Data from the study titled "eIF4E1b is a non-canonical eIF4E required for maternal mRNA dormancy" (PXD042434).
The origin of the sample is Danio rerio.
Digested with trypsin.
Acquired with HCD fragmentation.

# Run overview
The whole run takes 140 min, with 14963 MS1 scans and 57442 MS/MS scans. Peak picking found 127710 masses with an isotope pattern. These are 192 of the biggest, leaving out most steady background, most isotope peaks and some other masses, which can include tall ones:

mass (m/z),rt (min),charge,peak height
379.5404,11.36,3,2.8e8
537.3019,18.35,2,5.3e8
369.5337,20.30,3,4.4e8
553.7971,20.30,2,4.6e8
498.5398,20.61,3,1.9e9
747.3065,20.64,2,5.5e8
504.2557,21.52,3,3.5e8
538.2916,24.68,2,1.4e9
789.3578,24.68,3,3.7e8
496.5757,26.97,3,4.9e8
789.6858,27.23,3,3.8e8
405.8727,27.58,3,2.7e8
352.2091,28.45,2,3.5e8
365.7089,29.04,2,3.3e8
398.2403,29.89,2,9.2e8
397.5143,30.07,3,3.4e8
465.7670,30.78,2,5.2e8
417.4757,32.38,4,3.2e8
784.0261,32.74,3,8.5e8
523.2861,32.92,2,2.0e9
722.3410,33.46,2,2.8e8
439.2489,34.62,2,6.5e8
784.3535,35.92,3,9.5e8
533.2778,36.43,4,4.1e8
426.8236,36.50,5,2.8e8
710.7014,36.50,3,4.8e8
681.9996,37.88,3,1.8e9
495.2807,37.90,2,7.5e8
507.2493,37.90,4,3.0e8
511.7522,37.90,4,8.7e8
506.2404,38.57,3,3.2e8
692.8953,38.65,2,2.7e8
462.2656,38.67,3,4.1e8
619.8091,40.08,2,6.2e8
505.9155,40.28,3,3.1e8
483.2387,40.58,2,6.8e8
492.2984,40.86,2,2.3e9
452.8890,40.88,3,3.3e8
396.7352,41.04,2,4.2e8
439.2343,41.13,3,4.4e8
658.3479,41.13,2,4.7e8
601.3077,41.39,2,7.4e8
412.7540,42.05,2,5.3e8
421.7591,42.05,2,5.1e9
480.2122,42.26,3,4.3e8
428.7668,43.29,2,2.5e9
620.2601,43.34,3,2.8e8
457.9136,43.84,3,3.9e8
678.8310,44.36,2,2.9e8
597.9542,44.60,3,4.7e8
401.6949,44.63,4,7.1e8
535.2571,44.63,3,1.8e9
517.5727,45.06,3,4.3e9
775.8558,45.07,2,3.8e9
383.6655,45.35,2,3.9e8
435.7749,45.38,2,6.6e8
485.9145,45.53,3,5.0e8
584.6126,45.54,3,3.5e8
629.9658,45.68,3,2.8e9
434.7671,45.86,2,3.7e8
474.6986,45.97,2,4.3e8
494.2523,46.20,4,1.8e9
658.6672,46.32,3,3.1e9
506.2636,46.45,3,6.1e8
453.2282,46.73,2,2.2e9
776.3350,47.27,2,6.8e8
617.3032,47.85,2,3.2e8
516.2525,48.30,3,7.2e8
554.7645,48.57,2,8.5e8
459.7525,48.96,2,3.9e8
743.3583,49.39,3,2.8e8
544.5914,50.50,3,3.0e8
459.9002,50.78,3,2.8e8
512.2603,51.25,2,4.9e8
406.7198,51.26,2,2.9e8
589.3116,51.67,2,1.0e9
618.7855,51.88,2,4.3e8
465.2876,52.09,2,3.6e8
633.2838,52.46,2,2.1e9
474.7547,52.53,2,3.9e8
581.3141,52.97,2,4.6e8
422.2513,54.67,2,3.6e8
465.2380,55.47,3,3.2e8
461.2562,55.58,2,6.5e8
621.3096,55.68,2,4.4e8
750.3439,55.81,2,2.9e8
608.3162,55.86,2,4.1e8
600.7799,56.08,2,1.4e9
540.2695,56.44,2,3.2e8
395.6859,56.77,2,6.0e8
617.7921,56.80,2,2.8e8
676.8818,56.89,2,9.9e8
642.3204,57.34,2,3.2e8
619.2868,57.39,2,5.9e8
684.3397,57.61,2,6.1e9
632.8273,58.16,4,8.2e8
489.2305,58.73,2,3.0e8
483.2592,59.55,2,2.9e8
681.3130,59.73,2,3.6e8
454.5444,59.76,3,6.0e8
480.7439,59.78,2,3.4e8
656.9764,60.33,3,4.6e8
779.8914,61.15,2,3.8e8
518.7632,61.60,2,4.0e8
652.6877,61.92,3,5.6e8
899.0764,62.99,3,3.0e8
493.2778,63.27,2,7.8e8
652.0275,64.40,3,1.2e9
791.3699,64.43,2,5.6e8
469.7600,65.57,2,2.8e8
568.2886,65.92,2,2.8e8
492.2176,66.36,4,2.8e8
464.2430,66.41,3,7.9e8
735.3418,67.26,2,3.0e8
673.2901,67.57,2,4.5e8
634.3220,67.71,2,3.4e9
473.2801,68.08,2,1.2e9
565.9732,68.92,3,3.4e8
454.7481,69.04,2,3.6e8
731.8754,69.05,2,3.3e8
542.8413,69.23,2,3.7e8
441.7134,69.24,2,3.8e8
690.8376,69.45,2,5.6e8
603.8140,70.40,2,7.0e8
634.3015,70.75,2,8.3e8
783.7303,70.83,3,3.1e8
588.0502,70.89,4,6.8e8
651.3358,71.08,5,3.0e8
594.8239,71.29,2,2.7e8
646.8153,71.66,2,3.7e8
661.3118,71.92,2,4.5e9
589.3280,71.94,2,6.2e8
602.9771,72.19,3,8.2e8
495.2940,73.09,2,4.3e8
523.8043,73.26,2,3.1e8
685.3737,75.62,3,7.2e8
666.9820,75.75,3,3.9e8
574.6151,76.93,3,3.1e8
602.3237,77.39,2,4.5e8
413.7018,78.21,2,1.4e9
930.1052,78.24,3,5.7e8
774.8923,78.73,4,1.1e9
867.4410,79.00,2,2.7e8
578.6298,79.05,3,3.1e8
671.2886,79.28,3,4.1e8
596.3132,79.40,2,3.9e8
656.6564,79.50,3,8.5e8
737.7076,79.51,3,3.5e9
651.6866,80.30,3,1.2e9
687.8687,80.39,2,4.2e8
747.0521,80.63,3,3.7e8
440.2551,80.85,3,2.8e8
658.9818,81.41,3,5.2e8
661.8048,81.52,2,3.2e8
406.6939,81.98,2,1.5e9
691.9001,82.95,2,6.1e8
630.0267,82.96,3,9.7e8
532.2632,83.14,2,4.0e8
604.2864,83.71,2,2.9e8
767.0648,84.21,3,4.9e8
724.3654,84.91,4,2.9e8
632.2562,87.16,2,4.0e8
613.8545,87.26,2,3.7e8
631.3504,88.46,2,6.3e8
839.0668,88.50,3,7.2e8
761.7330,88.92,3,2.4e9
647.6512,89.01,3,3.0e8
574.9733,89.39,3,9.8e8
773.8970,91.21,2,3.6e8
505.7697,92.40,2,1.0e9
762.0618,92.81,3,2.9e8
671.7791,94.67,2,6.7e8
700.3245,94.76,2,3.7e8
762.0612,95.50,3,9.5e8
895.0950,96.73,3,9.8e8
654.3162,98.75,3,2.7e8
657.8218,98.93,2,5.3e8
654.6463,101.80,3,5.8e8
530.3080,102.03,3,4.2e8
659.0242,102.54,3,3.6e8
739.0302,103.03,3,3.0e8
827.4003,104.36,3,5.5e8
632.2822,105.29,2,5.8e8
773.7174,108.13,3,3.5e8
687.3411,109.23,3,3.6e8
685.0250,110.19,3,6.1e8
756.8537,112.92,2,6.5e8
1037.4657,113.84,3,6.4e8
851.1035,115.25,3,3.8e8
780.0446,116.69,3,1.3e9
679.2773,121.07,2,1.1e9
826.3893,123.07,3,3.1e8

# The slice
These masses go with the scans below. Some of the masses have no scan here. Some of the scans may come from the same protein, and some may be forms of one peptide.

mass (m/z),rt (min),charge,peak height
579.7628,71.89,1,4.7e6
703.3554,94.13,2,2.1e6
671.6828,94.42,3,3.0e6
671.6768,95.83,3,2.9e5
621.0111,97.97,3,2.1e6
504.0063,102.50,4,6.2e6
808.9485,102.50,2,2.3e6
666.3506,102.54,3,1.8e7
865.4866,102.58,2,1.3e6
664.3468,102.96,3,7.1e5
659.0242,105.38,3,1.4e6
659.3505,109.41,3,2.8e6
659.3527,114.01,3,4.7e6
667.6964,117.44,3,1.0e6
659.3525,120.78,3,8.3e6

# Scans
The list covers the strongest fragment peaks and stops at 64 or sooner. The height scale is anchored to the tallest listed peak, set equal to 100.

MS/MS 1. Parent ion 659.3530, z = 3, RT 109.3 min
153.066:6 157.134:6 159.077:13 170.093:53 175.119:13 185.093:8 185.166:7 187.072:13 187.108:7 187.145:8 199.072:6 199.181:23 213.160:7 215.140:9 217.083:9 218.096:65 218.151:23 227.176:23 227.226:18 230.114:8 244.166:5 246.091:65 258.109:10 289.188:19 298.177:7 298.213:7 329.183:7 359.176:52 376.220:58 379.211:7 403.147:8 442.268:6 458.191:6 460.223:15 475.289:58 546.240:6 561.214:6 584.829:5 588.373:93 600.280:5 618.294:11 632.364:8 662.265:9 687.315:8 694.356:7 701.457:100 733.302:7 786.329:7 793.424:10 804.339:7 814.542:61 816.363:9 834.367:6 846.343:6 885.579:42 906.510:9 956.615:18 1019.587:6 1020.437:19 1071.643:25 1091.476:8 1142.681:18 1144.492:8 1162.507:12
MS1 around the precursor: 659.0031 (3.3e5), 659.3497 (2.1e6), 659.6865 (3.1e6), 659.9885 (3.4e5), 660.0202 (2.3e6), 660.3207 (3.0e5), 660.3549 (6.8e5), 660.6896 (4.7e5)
Interpreted peaks:
internal TG: 159.08
internal IV-CO: 185.17
internal AD: 187.07
internal VS: 187.11
internal IT-CO: 187.15
internal SQ(+0.98)-H2O: 199.07
internal LL-CO: 199.18
internal IV: 213.16
internal IT: 215.14
internal SQ(+0.98): 217.08
a2: 218.10
y2: 218.15
internal LL: 227.18
internal SAA: 230.11
b2: 246.09
internal ADA: 258.11
y3: 289.19
internal ALL: 298.21
internal VSAA: 329.18
b3: 359.18
y4: 376.22
internal SQ(+0.98)AD: 403.15
b4: 460.22
y5: 475.29
y6: 588.37
b6-H2O: 600.28
b6: 618.29
b7-H2O: 687.32
y7: 701.46
y8: 814.54
b8-H2O: 816.36
b8: 834.37
y9: 885.58
y10: 956.62
b10: 1020.44
y11: 1071.64
b11: 1091.48
y12: 1142.68
b12-H2O: 1144.49
b12: 1162.51
Candidate: NMITGTSQ(+0.98)ADAALLIVSAAK
Assignment confidence: 0.98
Source protein: Elongation factor 1-alpha (eef1a1l3, Q7ZWA1)

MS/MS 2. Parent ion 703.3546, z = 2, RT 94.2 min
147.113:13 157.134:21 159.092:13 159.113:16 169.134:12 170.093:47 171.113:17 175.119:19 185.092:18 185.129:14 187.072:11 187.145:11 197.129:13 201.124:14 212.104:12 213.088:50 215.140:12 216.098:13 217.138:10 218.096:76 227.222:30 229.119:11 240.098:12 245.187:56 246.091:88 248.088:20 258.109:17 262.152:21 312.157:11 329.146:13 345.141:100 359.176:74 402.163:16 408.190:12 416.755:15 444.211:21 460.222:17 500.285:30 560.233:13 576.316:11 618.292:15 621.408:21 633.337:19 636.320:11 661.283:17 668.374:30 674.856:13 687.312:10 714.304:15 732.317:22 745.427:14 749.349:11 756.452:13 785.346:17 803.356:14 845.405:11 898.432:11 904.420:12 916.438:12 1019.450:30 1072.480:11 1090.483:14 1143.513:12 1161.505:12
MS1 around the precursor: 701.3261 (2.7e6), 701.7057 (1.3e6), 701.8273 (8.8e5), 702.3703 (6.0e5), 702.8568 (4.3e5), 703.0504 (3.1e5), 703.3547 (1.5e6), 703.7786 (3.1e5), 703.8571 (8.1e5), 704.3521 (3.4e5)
Relative to scan 1, the neutral mass is about 570.34 Da lighter. Recurring here: scan 1's b2, b3, b4 and b6.
Interpreted peaks:
a2: 218.10
y2: 245.19
b2: 246.09
internal ADA: 258.11
internal ADAA: 329.15
b3: 359.18
internal SQAD: 402.16
b4: 460.22
b6: 618.29
b7-H2O: 687.31
b9: 904.42
b10: 1019.45
b11-H2O: 1072.48
b11: 1090.48
b12-H2O: 1143.51
b12: 1161.51
Candidate: NMITGTSQADAALL
Assignment confidence: 0.99
Source protein: Elongation factor 1-alpha (eef1a1l3, Q7ZWA1)

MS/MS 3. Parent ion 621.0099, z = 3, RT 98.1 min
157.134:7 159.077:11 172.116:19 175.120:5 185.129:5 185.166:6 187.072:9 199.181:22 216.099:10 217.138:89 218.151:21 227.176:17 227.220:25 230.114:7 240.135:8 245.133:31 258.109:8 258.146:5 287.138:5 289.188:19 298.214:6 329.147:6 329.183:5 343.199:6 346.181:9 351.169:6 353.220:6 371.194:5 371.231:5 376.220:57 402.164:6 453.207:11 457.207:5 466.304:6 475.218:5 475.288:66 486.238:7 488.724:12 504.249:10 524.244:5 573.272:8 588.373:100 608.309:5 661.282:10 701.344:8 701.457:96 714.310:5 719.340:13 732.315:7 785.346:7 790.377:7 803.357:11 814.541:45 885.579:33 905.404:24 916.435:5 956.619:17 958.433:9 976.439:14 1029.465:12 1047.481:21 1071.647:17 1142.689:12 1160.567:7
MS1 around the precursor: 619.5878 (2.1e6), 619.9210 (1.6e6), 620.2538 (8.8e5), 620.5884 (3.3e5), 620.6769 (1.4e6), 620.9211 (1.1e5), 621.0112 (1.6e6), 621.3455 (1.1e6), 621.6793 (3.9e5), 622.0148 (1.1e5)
Against scan 1, this peptide measures about 115.03 Da lighter. The peaks in common include that scan's y5, y6, y7, y8, y9, y10, y11 and y12. Shifted by that mass: that scan's b8 to 719.34 (b7 here), b10 to 905.40 (b9 here), b11 to 976.44 (b10 here), b12 to 1047.48 (b11 here).
Interpreted peaks:
internal AL-CO: 157.13
internal TG: 159.08
internal AL: 185.13
internal AD: 187.07
internal LL-CO: 199.18
internal SQ: 216.10
a2: 217.14
y2: 218.15
internal LL: 227.18
internal SAA: 230.11
internal VSA-H2O: 240.14
b2: 245.13
internal ADA: 258.11
internal VSA: 258.15
internal SQA: 287.14
y3: 289.19
internal ALL: 298.21
internal ADAA: 329.15
internal VSAA: 329.18
b3: 346.18
internal DAAL: 371.19
internal IVSA: 371.23
y4: 376.22
internal SQAD: 402.16
y5: 475.29
b5-H2O: 486.24
b5: 504.25
b6-H2O: 573.27
y6: 588.37
y7: 701.46
b7: 719.34
b8: 790.38
y8: 814.54
y9: 885.58
b9: 905.40
y10: 956.62
b10-H2O: 958.43
b10: 976.44
b11-H2O: 1029.47
b11: 1047.48
y11: 1071.65
y12: 1142.69
b12: 1160.57
Candidate: MITGTSQADAALLIVSAAK
Assignment confidence: 0.99
Source protein: Elongation factor 1-alpha (eef1a1l3, Q7ZWA1)

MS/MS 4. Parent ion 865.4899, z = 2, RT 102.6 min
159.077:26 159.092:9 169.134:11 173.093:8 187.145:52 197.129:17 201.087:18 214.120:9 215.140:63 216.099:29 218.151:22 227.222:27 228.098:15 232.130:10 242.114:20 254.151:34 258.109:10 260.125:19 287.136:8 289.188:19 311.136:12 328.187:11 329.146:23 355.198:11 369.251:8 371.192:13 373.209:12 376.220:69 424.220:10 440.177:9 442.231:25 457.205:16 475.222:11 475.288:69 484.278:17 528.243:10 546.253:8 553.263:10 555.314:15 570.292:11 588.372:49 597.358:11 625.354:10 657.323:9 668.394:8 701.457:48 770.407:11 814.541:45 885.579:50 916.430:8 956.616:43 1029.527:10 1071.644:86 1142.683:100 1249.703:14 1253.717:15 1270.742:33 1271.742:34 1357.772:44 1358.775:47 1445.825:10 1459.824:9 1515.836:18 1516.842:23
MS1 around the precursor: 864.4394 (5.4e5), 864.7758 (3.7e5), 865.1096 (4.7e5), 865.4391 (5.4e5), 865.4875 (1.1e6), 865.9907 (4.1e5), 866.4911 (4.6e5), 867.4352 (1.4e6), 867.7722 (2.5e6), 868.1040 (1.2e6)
Against scan 3, this peptide measures about 131.04 Da lighter. Shared peaks include that scan's y5, y6, y7, y8, y9, y10, y11 and y12. Moved by the same mass: that scan's b3 to 215.14 (b2 here), b5 to 373.21 (b4 here), b12 to 1029.53 (b11 here).
Interpreted peaks:
internal TG: 159.08
a2: 187.15
b2-H2O: 197.13
b2: 215.14
internal SQ: 216.10
y2: 218.15
internal TGT-H2O: 242.11
b3-H2O: 254.15
internal ADA: 258.11
internal TGT: 260.13
internal SQA: 287.14
y3: 289.19
internal ADAA: 329.15
b4-H2O: 355.20
internal AALL: 369.25
internal DAAL: 371.19
b4: 373.21
y4: 376.22
b5-H2O: 442.23
y5: 475.29
b6-H2O: 570.29
y6: 588.37
y7: 701.46
y8: 814.54
y9: 885.58
y10: 956.62
b11: 1029.53
y11: 1071.64
y12: 1142.68
y13-NH3: 1253.72
y13: 1270.74
y13 iso1: 1271.74
y14: 1357.77
y14 iso1: 1358.78
y16: 1515.84
y16 iso1: 1516.84
Candidate: ITGTSQADAALLIVSAAK
Assignment confidence: 0.99
Source protein: Elongation factor 1-alpha (eef1a1l3, Q7ZWA1)

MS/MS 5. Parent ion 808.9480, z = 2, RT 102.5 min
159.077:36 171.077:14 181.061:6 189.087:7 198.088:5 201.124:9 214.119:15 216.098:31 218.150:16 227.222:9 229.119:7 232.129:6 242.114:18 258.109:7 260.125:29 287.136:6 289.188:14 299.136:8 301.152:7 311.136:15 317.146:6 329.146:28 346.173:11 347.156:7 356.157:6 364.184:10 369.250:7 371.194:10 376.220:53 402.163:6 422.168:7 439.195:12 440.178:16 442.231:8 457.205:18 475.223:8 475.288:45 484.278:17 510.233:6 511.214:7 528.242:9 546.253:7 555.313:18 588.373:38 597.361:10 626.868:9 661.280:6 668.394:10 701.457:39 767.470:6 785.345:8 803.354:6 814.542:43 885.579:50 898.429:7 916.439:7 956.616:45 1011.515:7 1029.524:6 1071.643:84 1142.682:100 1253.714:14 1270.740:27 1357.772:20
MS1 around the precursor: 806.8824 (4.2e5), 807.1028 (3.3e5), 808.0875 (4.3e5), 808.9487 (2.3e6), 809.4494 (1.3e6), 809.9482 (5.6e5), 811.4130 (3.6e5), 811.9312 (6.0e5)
Against scan 4, this peptide measures about 113.08 Da lighter. The peaks in common include scan 4's y7, y8, y9, y10, y11, y12, y13 and y14. Shifted by that mass: that scan's b4 to 260.13 (b3 here), b11 to 916.44 (b10 here).
Interpreted peaks:
b2: 159.08
internal TS-H2O: 171.08
internal TS: 189.09
internal SQ-H2O: 198.09
y2-NH3: 201.12
internal SQ: 216.10
y2: 218.15
a3: 232.13
b3-H2O: 242.11
internal ADA: 258.11
b3: 260.13
internal SQA: 287.14
y3: 289.19
internal TSQ-H2O: 299.14
internal TSQ: 317.15
b4-H2O: 329.15
b4: 347.16
internal AALL: 369.25
internal DAAL: 371.19
y4: 376.22
internal SQAD: 402.16
b5-H2O: 457.21
y5: 475.29
b6-H2O: 528.24
b6: 546.25
y6: 588.37
y13-H2O++: 626.87
b7: 661.28
y7: 701.46
b9-H2O: 785.35
b9: 803.35
y8: 814.54
y9: 885.58
b10-H2O: 898.43
b10: 916.44
y10: 956.62
b11-H2O: 1011.52
b11: 1029.52
y11: 1071.64
y12: 1142.68
y13-NH3: 1253.71
y13: 1270.74
y14: 1357.77
Candidate: TGTSQADAALLIVSAAK
Assignment confidence: 0.99
Source protein: Elongation factor 1-alpha (eef1a1l3, Q7ZWA1)

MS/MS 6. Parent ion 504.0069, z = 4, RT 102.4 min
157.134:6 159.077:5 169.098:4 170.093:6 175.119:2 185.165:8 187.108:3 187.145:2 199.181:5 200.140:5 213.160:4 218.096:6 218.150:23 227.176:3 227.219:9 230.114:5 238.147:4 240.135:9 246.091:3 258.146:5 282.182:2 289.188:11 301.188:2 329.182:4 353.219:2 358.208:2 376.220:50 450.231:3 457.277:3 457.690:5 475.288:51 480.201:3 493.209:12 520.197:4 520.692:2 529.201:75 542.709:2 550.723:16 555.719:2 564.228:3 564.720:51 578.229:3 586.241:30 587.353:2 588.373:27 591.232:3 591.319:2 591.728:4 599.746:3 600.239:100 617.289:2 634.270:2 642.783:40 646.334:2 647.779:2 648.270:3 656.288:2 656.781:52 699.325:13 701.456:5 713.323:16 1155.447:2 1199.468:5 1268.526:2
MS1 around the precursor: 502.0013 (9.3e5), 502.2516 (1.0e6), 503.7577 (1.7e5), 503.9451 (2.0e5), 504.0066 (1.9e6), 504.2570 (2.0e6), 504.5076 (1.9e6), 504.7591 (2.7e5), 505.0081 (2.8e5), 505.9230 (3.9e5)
Interpreted peaks:
y2-H2O: 200.14
a2: 218.10
y2: 218.15
internal SAA: 230.11
y5++: 238.15
internal VSA-H2O: 240.14
b2: 246.09
internal VSA: 258.15
y3: 289.19
internal VSAA: 329.18
y4-H2O: 358.21
y4: 376.22
y5-H2O: 457.28
y5: 475.29
y6: 588.37
y13-NH3++: 646.33
y7: 701.46
b12: 1199.47
Candidate: NMITGTSQADAALLIVSAAK, carrying a calcium ion in place of two protons (+37.947 Da) at an undetermined site
Assignment confidence: 0.40
Source protein: Elongation factor 1-alpha (eef1a1l3, Q7ZWA1), if the peptide is right

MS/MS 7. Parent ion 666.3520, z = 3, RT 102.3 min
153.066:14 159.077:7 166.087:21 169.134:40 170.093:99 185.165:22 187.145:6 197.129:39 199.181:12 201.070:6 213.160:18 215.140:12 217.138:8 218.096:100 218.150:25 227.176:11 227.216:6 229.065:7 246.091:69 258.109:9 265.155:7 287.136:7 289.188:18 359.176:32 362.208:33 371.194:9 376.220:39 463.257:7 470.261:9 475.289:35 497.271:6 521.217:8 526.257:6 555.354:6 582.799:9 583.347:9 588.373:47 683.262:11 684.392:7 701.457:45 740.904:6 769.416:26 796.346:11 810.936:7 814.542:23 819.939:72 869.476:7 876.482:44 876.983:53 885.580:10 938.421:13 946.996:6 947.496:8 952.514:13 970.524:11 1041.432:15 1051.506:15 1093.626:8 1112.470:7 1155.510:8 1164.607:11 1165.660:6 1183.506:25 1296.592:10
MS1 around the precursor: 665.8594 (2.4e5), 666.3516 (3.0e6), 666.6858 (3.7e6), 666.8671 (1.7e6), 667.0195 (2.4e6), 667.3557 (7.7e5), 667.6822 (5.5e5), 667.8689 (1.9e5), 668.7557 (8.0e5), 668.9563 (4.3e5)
Relative to scan 1, this peptide measures about 21.00 Da heavier. Recurring here: that scan's y2, y3, y4, y5, y6, y7, y8 and y9. Moved by the same mass: that scan's b10 to 1041.43, b11 to 1112.47, b12 to 1183.51.
Interpreted peaks:
internal TG: 159.08
internal IV-CO: 185.17
internal IT-CO: 187.15
internal IT-H2O: 197.13
internal LL-CO: 199.18
internal IV: 213.16
internal IT: 215.14
a2: 218.10
y2: 218.15
internal LL: 227.18
b2-NH3: 229.07
b2: 246.09
internal SQA: 287.14
y3: 289.19
b3: 359.18
y4: 376.22
y5: 475.29
y6: 588.37
y7: 701.46
y15++: 740.90
y16++: 769.42
y17-H2O++: 810.94
y8: 814.54
y17++: 819.94
y18++: 876.48
y18++ iso1: 876.98
y9: 885.58
b10: 1041.43
y11: 1093.63
b11: 1112.47
a12: 1155.51
b12: 1183.51
b13: 1296.59
Candidate: NMITGTSQADAALLIVSAAK with a sodium ion in place of a proton (+21.982 Da); the site is not settled
Assignment confidence: 0.90
Source protein: Elongation factor 1-alpha (eef1a1l3, Q7ZWA1)

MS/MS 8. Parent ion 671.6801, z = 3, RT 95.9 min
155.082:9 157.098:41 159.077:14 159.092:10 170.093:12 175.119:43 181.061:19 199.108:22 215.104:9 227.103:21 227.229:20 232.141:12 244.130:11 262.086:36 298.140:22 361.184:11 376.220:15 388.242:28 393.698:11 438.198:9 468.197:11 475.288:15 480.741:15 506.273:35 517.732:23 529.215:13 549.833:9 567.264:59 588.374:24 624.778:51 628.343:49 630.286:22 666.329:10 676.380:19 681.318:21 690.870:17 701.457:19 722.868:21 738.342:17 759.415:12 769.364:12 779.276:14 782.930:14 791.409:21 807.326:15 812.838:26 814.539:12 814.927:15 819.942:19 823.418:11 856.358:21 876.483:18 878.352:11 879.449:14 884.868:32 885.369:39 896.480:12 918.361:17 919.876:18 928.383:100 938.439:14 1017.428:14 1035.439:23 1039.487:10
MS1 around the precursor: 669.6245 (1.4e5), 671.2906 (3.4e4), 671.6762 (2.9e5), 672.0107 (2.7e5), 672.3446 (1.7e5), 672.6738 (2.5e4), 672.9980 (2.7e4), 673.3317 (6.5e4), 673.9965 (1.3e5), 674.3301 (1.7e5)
Interpreted peaks:
b2: 262.09
y4: 376.22
y5: 475.29
y6: 588.37
y7: 701.46
y8: 814.54
y17++: 819.94
y18++: 876.48
Candidate: NM(+15.99)ITGTSQADAALLIVSAAK with a sodium ion in place of a proton (+21.982 Da) (unlocalised)
Assignment confidence: 0.40
Source protein: Elongation factor 1-alpha (eef1a1l3, Q7ZWA1), if the peptide is right

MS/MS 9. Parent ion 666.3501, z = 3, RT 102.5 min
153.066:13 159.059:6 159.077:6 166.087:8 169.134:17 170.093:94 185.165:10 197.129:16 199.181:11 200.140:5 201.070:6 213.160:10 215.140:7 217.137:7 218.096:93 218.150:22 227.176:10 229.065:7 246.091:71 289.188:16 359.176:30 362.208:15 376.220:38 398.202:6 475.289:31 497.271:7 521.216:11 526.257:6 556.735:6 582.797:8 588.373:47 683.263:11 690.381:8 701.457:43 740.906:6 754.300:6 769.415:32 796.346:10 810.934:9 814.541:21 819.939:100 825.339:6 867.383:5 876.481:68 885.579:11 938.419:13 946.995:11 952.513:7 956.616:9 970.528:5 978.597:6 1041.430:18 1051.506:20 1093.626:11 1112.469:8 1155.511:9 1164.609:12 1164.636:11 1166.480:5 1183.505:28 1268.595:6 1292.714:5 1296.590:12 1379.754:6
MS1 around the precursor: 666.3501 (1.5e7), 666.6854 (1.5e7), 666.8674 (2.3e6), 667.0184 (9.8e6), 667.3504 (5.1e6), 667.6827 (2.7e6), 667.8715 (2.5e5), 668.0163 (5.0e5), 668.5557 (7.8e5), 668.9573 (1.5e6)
Same precursor as scan 7 and at about the same time. Recurring here: that scan's y7, y8, y9, y11, y15++, y16++, y17++ and y18++.
Interpreted peaks:
internal TG: 159.08
internal IV-CO: 185.17
internal IT-H2O: 197.13
internal LL-CO: 199.18
y2-H2O: 200.14
internal IV: 213.16
internal IT: 215.14
a2: 218.10
y2: 218.15
internal LL: 227.18
b2-NH3: 229.07
b2: 246.09
y3: 289.19
b3: 359.18
y4: 376.22
y5: 475.29
y6: 588.37
y14++: 690.38
y7: 701.46
y15++: 740.91
y16++: 769.42
y17-H2O++: 810.93
y8: 814.54
y17++: 819.94
y18++: 876.48
y9: 885.58
y10: 956.62
b10: 1041.43
y11: 1093.63
b11: 1112.47
a12: 1155.51
b12-NH3: 1166.48
b12: 1183.51
a13: 1268.60
y13: 1292.71
b13: 1296.59
y14: 1379.75
Candidate: NMITGTSQADAALLIVSAAK plus a sodium ion in place of a proton (+21.982 Da), site not determined
Assignment confidence: 0.90
Source protein: Elongation factor 1-alpha (eef1a1l3, Q7ZWA1)

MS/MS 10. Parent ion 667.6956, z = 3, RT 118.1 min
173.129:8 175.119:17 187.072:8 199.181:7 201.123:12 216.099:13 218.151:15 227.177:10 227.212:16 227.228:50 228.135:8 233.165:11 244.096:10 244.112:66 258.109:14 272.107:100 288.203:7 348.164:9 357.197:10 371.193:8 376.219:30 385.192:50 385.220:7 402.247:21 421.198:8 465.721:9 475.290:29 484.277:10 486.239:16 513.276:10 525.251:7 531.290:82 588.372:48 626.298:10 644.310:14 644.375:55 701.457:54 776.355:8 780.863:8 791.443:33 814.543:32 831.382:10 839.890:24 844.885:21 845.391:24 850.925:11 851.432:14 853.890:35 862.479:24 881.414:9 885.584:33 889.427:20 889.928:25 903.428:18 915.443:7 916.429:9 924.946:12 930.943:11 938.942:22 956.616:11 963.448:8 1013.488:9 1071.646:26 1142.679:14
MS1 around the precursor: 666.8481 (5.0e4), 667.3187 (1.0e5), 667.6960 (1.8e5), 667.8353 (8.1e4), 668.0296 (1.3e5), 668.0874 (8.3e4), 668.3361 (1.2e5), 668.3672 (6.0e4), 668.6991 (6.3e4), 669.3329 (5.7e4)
Relative to scan 7, the neutral mass is about 4.03 Da heavier. Shared peaks include that scan's y2, y4, y5, y6, y7, y8 and y9.
Interpreted peaks:
internal AD: 187.07
internal LL-CO: 199.18
y2-NH3: 201.12
internal SQ: 216.10
y2: 218.15
internal LL: 227.18
a2: 244.11
internal ADA: 258.11
b2: 272.11
a3: 357.20
internal DAAL: 371.19
y4: 376.22
b3: 385.19
y5: 475.29
b4: 486.24
b5-H2O: 525.25
y6: 588.37
b6-H2O: 626.30
b6: 644.31
y7: 701.46
y8: 814.54
y9: 885.58
y10: 956.62
y11: 1071.65
y12: 1142.68
Candidate: (+26.02)-NMITGTSQADAALLIVSAAK
Assignment confidence: 0.90
Source protein: Elongation factor 1-alpha (eef1a1l3, Q7ZWA1)

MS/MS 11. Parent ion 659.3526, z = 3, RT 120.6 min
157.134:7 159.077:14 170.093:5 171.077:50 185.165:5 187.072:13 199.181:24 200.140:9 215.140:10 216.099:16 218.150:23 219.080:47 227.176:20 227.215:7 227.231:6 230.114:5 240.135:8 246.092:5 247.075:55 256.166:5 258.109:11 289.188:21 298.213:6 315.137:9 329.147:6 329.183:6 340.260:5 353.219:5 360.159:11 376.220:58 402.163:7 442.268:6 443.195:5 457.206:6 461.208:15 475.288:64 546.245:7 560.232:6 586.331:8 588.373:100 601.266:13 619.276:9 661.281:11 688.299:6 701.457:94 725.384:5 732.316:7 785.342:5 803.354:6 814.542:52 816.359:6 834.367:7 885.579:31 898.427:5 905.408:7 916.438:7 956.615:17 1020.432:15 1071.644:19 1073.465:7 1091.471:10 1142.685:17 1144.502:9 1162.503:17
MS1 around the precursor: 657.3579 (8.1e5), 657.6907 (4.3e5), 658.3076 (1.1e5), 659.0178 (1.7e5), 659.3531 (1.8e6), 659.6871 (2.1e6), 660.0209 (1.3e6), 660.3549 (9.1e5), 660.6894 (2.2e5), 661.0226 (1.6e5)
Same precursor as scan 1, but 11 min later. A modification may sit on another residue here, which would move the fragments between the two sites. The peaks in common include that scan's y5, y6, y7, y8, y9, y10, y11 and y12.
Interpreted peaks:
internal TG: 159.08
internal AD: 187.07
internal LL-CO: 199.18
y2-H2O: 200.14
internal IT: 215.14
internal SQ: 216.10
y2: 218.15
a2: 219.08
internal LL: 227.18
internal SAA: 230.11
b2: 247.08
internal AAL: 256.17
internal ADA: 258.11
y3: 289.19
internal ALL: 298.21
internal ADAA: 329.15
internal VSAA: 329.18
internal LLI: 340.26
b3: 360.16
y4: 376.22
internal SQAD: 402.16
b4-H2O: 443.20
b4: 461.21
y5: 475.29
y6: 588.37
b6-H2O: 601.27
b6: 619.28
b7-H2O: 688.30
y7: 701.46
y8: 814.54
b8-H2O: 816.36
b8: 834.37
y9: 885.58
b9: 905.41
y10: 956.62
b10: 1020.43
y11: 1071.64
b11-H2O: 1073.47
b11: 1091.47
y12: 1142.69
b12-H2O: 1144.50
b12: 1162.50
Candidate: N(+0.98)MITGTSQADAALLIVSAAK
Assignment confidence: 0.99
Source protein: Elongation factor 1-alpha (eef1a1l3, Q7ZWA1)

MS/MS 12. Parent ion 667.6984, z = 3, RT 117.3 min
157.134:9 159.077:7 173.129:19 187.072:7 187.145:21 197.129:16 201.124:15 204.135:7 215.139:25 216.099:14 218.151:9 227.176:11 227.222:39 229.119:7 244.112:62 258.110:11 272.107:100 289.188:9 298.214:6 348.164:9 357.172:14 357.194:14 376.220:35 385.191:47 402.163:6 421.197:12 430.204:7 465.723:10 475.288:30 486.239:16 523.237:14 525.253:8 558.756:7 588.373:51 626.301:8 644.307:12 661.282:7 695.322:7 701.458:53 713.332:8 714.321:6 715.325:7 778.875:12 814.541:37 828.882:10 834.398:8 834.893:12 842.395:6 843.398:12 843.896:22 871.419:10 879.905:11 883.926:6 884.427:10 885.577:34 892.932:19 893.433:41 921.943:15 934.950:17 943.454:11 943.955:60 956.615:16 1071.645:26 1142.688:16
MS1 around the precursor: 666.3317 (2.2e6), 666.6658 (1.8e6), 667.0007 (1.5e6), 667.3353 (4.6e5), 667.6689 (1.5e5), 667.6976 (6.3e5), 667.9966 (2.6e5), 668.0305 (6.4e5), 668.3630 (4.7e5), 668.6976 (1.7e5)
The same precursor as scan 10. Recurring here: that scan's y5, y6, y7, y8, y9, y10, y11 and y12.
Interpreted peaks:
internal TG: 159.08
internal AD: 187.07
internal IT-CO: 187.15
internal IT-H2O: 197.13
y2-NH3: 201.12
internal IT: 215.14
internal SQ: 216.10
y2: 218.15
internal LL: 227.18
a2: 244.11
internal ADA: 258.11
b2: 272.11
y3: 289.19
internal ALL: 298.21
a3: 357.19
y4: 376.22
b3: 385.19
internal SQAD: 402.16
y5: 475.29
b4: 486.24
b5-H2O: 525.25
y6: 588.37
b6-H2O: 626.30
b6: 644.31
y7: 701.46
b7-H2O: 713.33
b7-NH3: 714.32
y8: 814.54
y9: 885.58
y10: 956.62
y11: 1071.65
y12: 1142.69
Candidate: (+26.02)-NMITGTSQADAALLIVSAAK
Assignment confidence: 0.90
Source protein: Elongation factor 1-alpha (eef1a1l3, Q7ZWA1)

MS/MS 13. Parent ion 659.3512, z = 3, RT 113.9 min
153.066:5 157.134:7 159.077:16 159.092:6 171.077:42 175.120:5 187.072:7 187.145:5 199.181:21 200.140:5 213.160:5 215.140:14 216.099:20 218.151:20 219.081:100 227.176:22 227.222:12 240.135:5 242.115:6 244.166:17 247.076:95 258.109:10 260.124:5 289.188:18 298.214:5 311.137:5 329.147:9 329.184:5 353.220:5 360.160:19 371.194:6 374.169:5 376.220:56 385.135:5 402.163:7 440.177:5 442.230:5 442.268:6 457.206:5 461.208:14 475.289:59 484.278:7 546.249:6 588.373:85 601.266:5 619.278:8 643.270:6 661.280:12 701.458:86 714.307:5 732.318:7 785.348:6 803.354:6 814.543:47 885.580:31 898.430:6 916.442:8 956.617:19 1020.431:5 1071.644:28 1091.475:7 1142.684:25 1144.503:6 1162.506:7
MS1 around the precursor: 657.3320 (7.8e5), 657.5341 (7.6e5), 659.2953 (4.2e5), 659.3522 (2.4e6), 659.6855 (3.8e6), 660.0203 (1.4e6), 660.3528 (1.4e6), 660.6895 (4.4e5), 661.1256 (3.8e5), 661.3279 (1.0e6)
Same precursor as scan 11, but 7 min earlier. Recurring here: scan 11's y5, y6, y7, y8, y9, y10, y11 and y12.
Interpreted peaks:
internal TG: 159.08
internal AD: 187.07
internal IT-CO: 187.15
internal LL-CO: 199.18
y2-H2O: 200.14
internal IV: 213.16
internal IT: 215.14
internal SQ: 216.10
y2: 218.15
a2: 219.08
internal LL: 227.18
internal TGT-H2O: 242.12
b2: 247.08
internal ADA: 258.11
internal TGT: 260.12
y3: 289.19
internal ALL: 298.21
internal ADAA: 329.15
internal VSAA: 329.18
b3: 360.16
internal DAAL: 371.19
internal GTSQ: 374.17
y4: 376.22
internal SQAD: 402.16
b4: 461.21
y5: 475.29
y6: 588.37
b6-H2O: 601.27
b6: 619.28
y7: 701.46
y8: 814.54
y9: 885.58
y10: 956.62
b10: 1020.43
y11: 1071.64
b11: 1091.48
y12: 1142.68
b12-H2O: 1144.50
b12: 1162.51
Candidate: N(+0.98)MITGTSQADAALLIVSAAK
Assignment confidence: 0.98
Source protein: Elongation factor 1-alpha (eef1a1l3, Q7ZWA1)

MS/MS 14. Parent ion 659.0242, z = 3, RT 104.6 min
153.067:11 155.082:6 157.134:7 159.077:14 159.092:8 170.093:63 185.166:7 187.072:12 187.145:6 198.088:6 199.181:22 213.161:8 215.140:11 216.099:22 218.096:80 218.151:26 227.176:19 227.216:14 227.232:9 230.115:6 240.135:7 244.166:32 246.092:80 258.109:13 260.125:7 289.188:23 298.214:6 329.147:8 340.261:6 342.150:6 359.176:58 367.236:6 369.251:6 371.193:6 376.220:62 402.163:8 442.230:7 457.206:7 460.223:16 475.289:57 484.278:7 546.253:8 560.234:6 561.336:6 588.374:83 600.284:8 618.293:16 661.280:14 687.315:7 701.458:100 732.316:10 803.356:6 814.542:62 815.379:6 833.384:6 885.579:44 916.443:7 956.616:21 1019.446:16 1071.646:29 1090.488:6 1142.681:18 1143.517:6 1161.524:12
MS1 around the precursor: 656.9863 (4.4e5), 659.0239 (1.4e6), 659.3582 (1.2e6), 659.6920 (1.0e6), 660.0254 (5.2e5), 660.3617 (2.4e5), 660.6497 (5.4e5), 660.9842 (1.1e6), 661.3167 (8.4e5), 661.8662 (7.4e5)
Against scan 13, the neutral mass is about 0.98 Da lighter. The peaks in common include scan 13's y5, y6, y7, y8, y9, y10, y11 and y12. Shifted by that mass: that scan's b2 to 246.09, b3 to 359.18, b4 to 460.22, b6 to 618.29, b10 to 1019.45.
Interpreted peaks:
internal TG: 159.08
internal IV-CO: 185.17
internal AD: 187.07
internal IT-CO: 187.15
internal SQ-H2O: 198.09
internal LL-CO: 199.18
internal IV: 213.16
internal IT: 215.14
internal SQ: 216.10
a2: 218.10
y2: 218.15
internal LL: 227.18
internal SAA: 230.12
b2: 246.09
internal ADA: 258.11
internal TGT: 260.13
y3: 289.19
internal ALL: 298.21
internal ADAA: 329.15
internal LLI: 340.26
b3-NH3: 342.15
b3: 359.18
internal AALL: 369.25
internal DAAL: 371.19
y4: 376.22
internal SQAD: 402.16
b4: 460.22
y5: 475.29
y6: 588.37
b6-H2O: 600.28
b6: 618.29
b7-H2O: 687.32
y7: 701.46
y8: 814.54
b8-H2O: 815.38
b8: 833.38
y9: 885.58
y10: 956.62
b10: 1019.45
y11: 1071.65
b11: 1090.49
y12: 1142.68
b12-H2O: 1143.52
b12: 1161.52
Candidate: NMITGTSQADAALLIVSAAK
Assignment confidence: 0.99
Source protein: Elongation factor 1-alpha (eef1a1l3, Q7ZWA1)

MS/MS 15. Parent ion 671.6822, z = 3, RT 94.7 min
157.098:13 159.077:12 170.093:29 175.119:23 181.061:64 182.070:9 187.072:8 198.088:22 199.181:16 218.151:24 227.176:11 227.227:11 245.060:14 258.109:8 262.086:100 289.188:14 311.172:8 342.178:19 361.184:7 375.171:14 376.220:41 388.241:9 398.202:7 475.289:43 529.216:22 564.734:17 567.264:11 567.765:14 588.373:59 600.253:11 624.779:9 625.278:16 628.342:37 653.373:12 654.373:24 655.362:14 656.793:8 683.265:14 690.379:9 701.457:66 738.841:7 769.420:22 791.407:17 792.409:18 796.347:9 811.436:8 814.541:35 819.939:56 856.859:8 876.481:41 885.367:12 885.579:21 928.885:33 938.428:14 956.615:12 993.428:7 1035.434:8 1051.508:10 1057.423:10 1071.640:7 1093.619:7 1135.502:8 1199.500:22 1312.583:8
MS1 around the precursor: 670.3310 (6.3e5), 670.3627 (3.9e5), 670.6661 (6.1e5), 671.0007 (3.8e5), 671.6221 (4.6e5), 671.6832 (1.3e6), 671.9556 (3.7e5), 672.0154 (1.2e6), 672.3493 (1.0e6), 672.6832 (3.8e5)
Compared with scan 7, this peptide measures about 15.99 Da heavier. Shared peaks include scan 7's y6, y7, y8, y9, y11, y16++, y17++ and y18++. Shifted by that mass: that scan's b2 to 262.09, b3 to 375.17, b10 to 1057.42, b12 to 1199.50, b13 to 1312.58.
Interpreted peaks:
internal TG: 159.08
b2-CH4SO: 198.09
internal LL-CO: 199.18
y2: 218.15
internal LL: 227.18
b2-NH3: 245.06
b2: 262.09
y3: 289.19
b3-CH4SO: 311.17
b3: 375.17
y4: 376.22
y5: 475.29
y6: 588.37
y14++: 690.38
y7: 701.46
y16++: 769.42
y8: 814.54
y17++: 819.94
y18++: 876.48
y9: 885.58
y10: 956.62
b10-CH4SO: 993.43
b10: 1057.42
y11: 1093.62
b12-CH4SO: 1135.50
b12: 1199.50
b13: 1312.58
Candidate: NM(+15.99)ITGTSQADAALLIVSAAK and a sodium ion in place of a proton (+21.982 Da), position not fixed by the fragments
Assignment confidence: 0.90
Source protein: Elongation factor 1-alpha (eef1a1l3, Q7ZWA1)

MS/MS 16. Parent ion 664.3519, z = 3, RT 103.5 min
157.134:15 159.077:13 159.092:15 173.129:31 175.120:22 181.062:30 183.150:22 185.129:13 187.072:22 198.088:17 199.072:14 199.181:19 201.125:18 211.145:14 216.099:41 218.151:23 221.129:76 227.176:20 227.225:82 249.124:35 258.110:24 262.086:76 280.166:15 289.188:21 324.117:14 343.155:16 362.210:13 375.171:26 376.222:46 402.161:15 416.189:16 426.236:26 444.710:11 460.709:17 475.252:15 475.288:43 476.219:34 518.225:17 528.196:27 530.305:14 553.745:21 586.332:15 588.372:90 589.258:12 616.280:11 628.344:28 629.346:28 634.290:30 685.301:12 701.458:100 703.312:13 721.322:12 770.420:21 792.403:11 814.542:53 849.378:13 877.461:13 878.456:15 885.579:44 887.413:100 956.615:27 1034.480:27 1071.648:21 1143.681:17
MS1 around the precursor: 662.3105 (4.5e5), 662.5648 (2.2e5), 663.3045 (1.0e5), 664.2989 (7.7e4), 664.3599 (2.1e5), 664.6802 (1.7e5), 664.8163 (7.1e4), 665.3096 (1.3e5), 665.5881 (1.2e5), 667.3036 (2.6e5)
Against scan 14, the neutral mass is about 15.98 Da heavier. Shared peaks include scan 14's y4, y5, y6, y7, y8, y9, y10 and y11. Moved by the same mass: scan 14's b6 to 634.29, b8 to 849.38.
Interpreted peaks:
b2-CH4SO: 198.09
y2-NH3: 201.13
y2: 218.15
internal ADA: 258.11
b2: 262.09
y3: 289.19
b3: 375.17
y4: 376.22
internal SQAD: 402.16
y5: 475.29
b4: 476.22
y6: 588.37
b6-H2O: 616.28
b6: 634.29
y7: 701.46
b7-H2O: 703.31
b7: 721.32
y8: 814.54
b8: 849.38
y9: 885.58
y10: 956.62
y11: 1071.65
Candidate: NM(+15.99)ITGTSQADAALLIVSAAK
Assignment confidence: 0.90
Source protein: Elongation factor 1-alpha (eef1a1l3, Q7ZWA1)
Further peaks fit a co-eluting peptide: TFLAPISQVFPAEDDVNK [z=3] - b2 249.12, b3 362.21, y4 475.25, y8 887.41, y9 1034.48

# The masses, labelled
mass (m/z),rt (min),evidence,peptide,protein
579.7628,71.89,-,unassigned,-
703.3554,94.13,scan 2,NMITGTSQADAALL,eef1a1l3
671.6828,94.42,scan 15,"NM(+15.99)ITGTSQADAALLIVSAAK, carrying a sodium ion in place of a proton (+21.982 Da) at an undetermined site",eef1a1l3
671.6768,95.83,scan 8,NM(+15.99)ITGTSQADAALLIVSAAK with a sodium ion in place of a proton (+21.982 Da) (unlocalised) (only a guess),"eef1a1l3, if the peptide is right"
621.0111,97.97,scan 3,MITGTSQADAALLIVSAAK,eef1a1l3
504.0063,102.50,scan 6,"NMITGTSQADAALLIVSAAK plus a calcium ion in place of two protons (+37.947 Da), site not determined (only a guess)","eef1a1l3, if the peptide is right"
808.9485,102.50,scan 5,TGTSQADAALLIVSAAK,eef1a1l3
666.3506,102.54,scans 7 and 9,NMITGTSQADAALLIVSAAK with a sodium ion in place of a proton (+21.982 Da) (unlocalised),eef1a1l3
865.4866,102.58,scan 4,ITGTSQADAALLIVSAAK,eef1a1l3
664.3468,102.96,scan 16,NM(+15.99)ITGTSQADAALLIVSAAK,eef1a1l3
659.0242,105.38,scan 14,NMITGTSQADAALLIVSAAK,eef1a1l3
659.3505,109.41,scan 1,NMITGTSQ(+0.98)ADAALLIVSAAK,eef1a1l3
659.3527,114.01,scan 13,N(+0.98)MITGTSQADAALLIVSAAK,eef1a1l3
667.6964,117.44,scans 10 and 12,(+26.02)-NMITGTSQADAALLIVSAAK,eef1a1l3
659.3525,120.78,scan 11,N(+0.98)MITGTSQADAALLIVSAAK,eef1a1l3

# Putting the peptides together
- Scans 1, 2, 3, 4, 5, 7, 9, 10, 11, 12, 13, 14, 15 and 16: 5 peptides of Elongation factor 1-alpha (eef1a1l3, Q7ZWA1). These scans cover residues 126-145 of its 483 residues. Scans 6 and 8 may belong here too.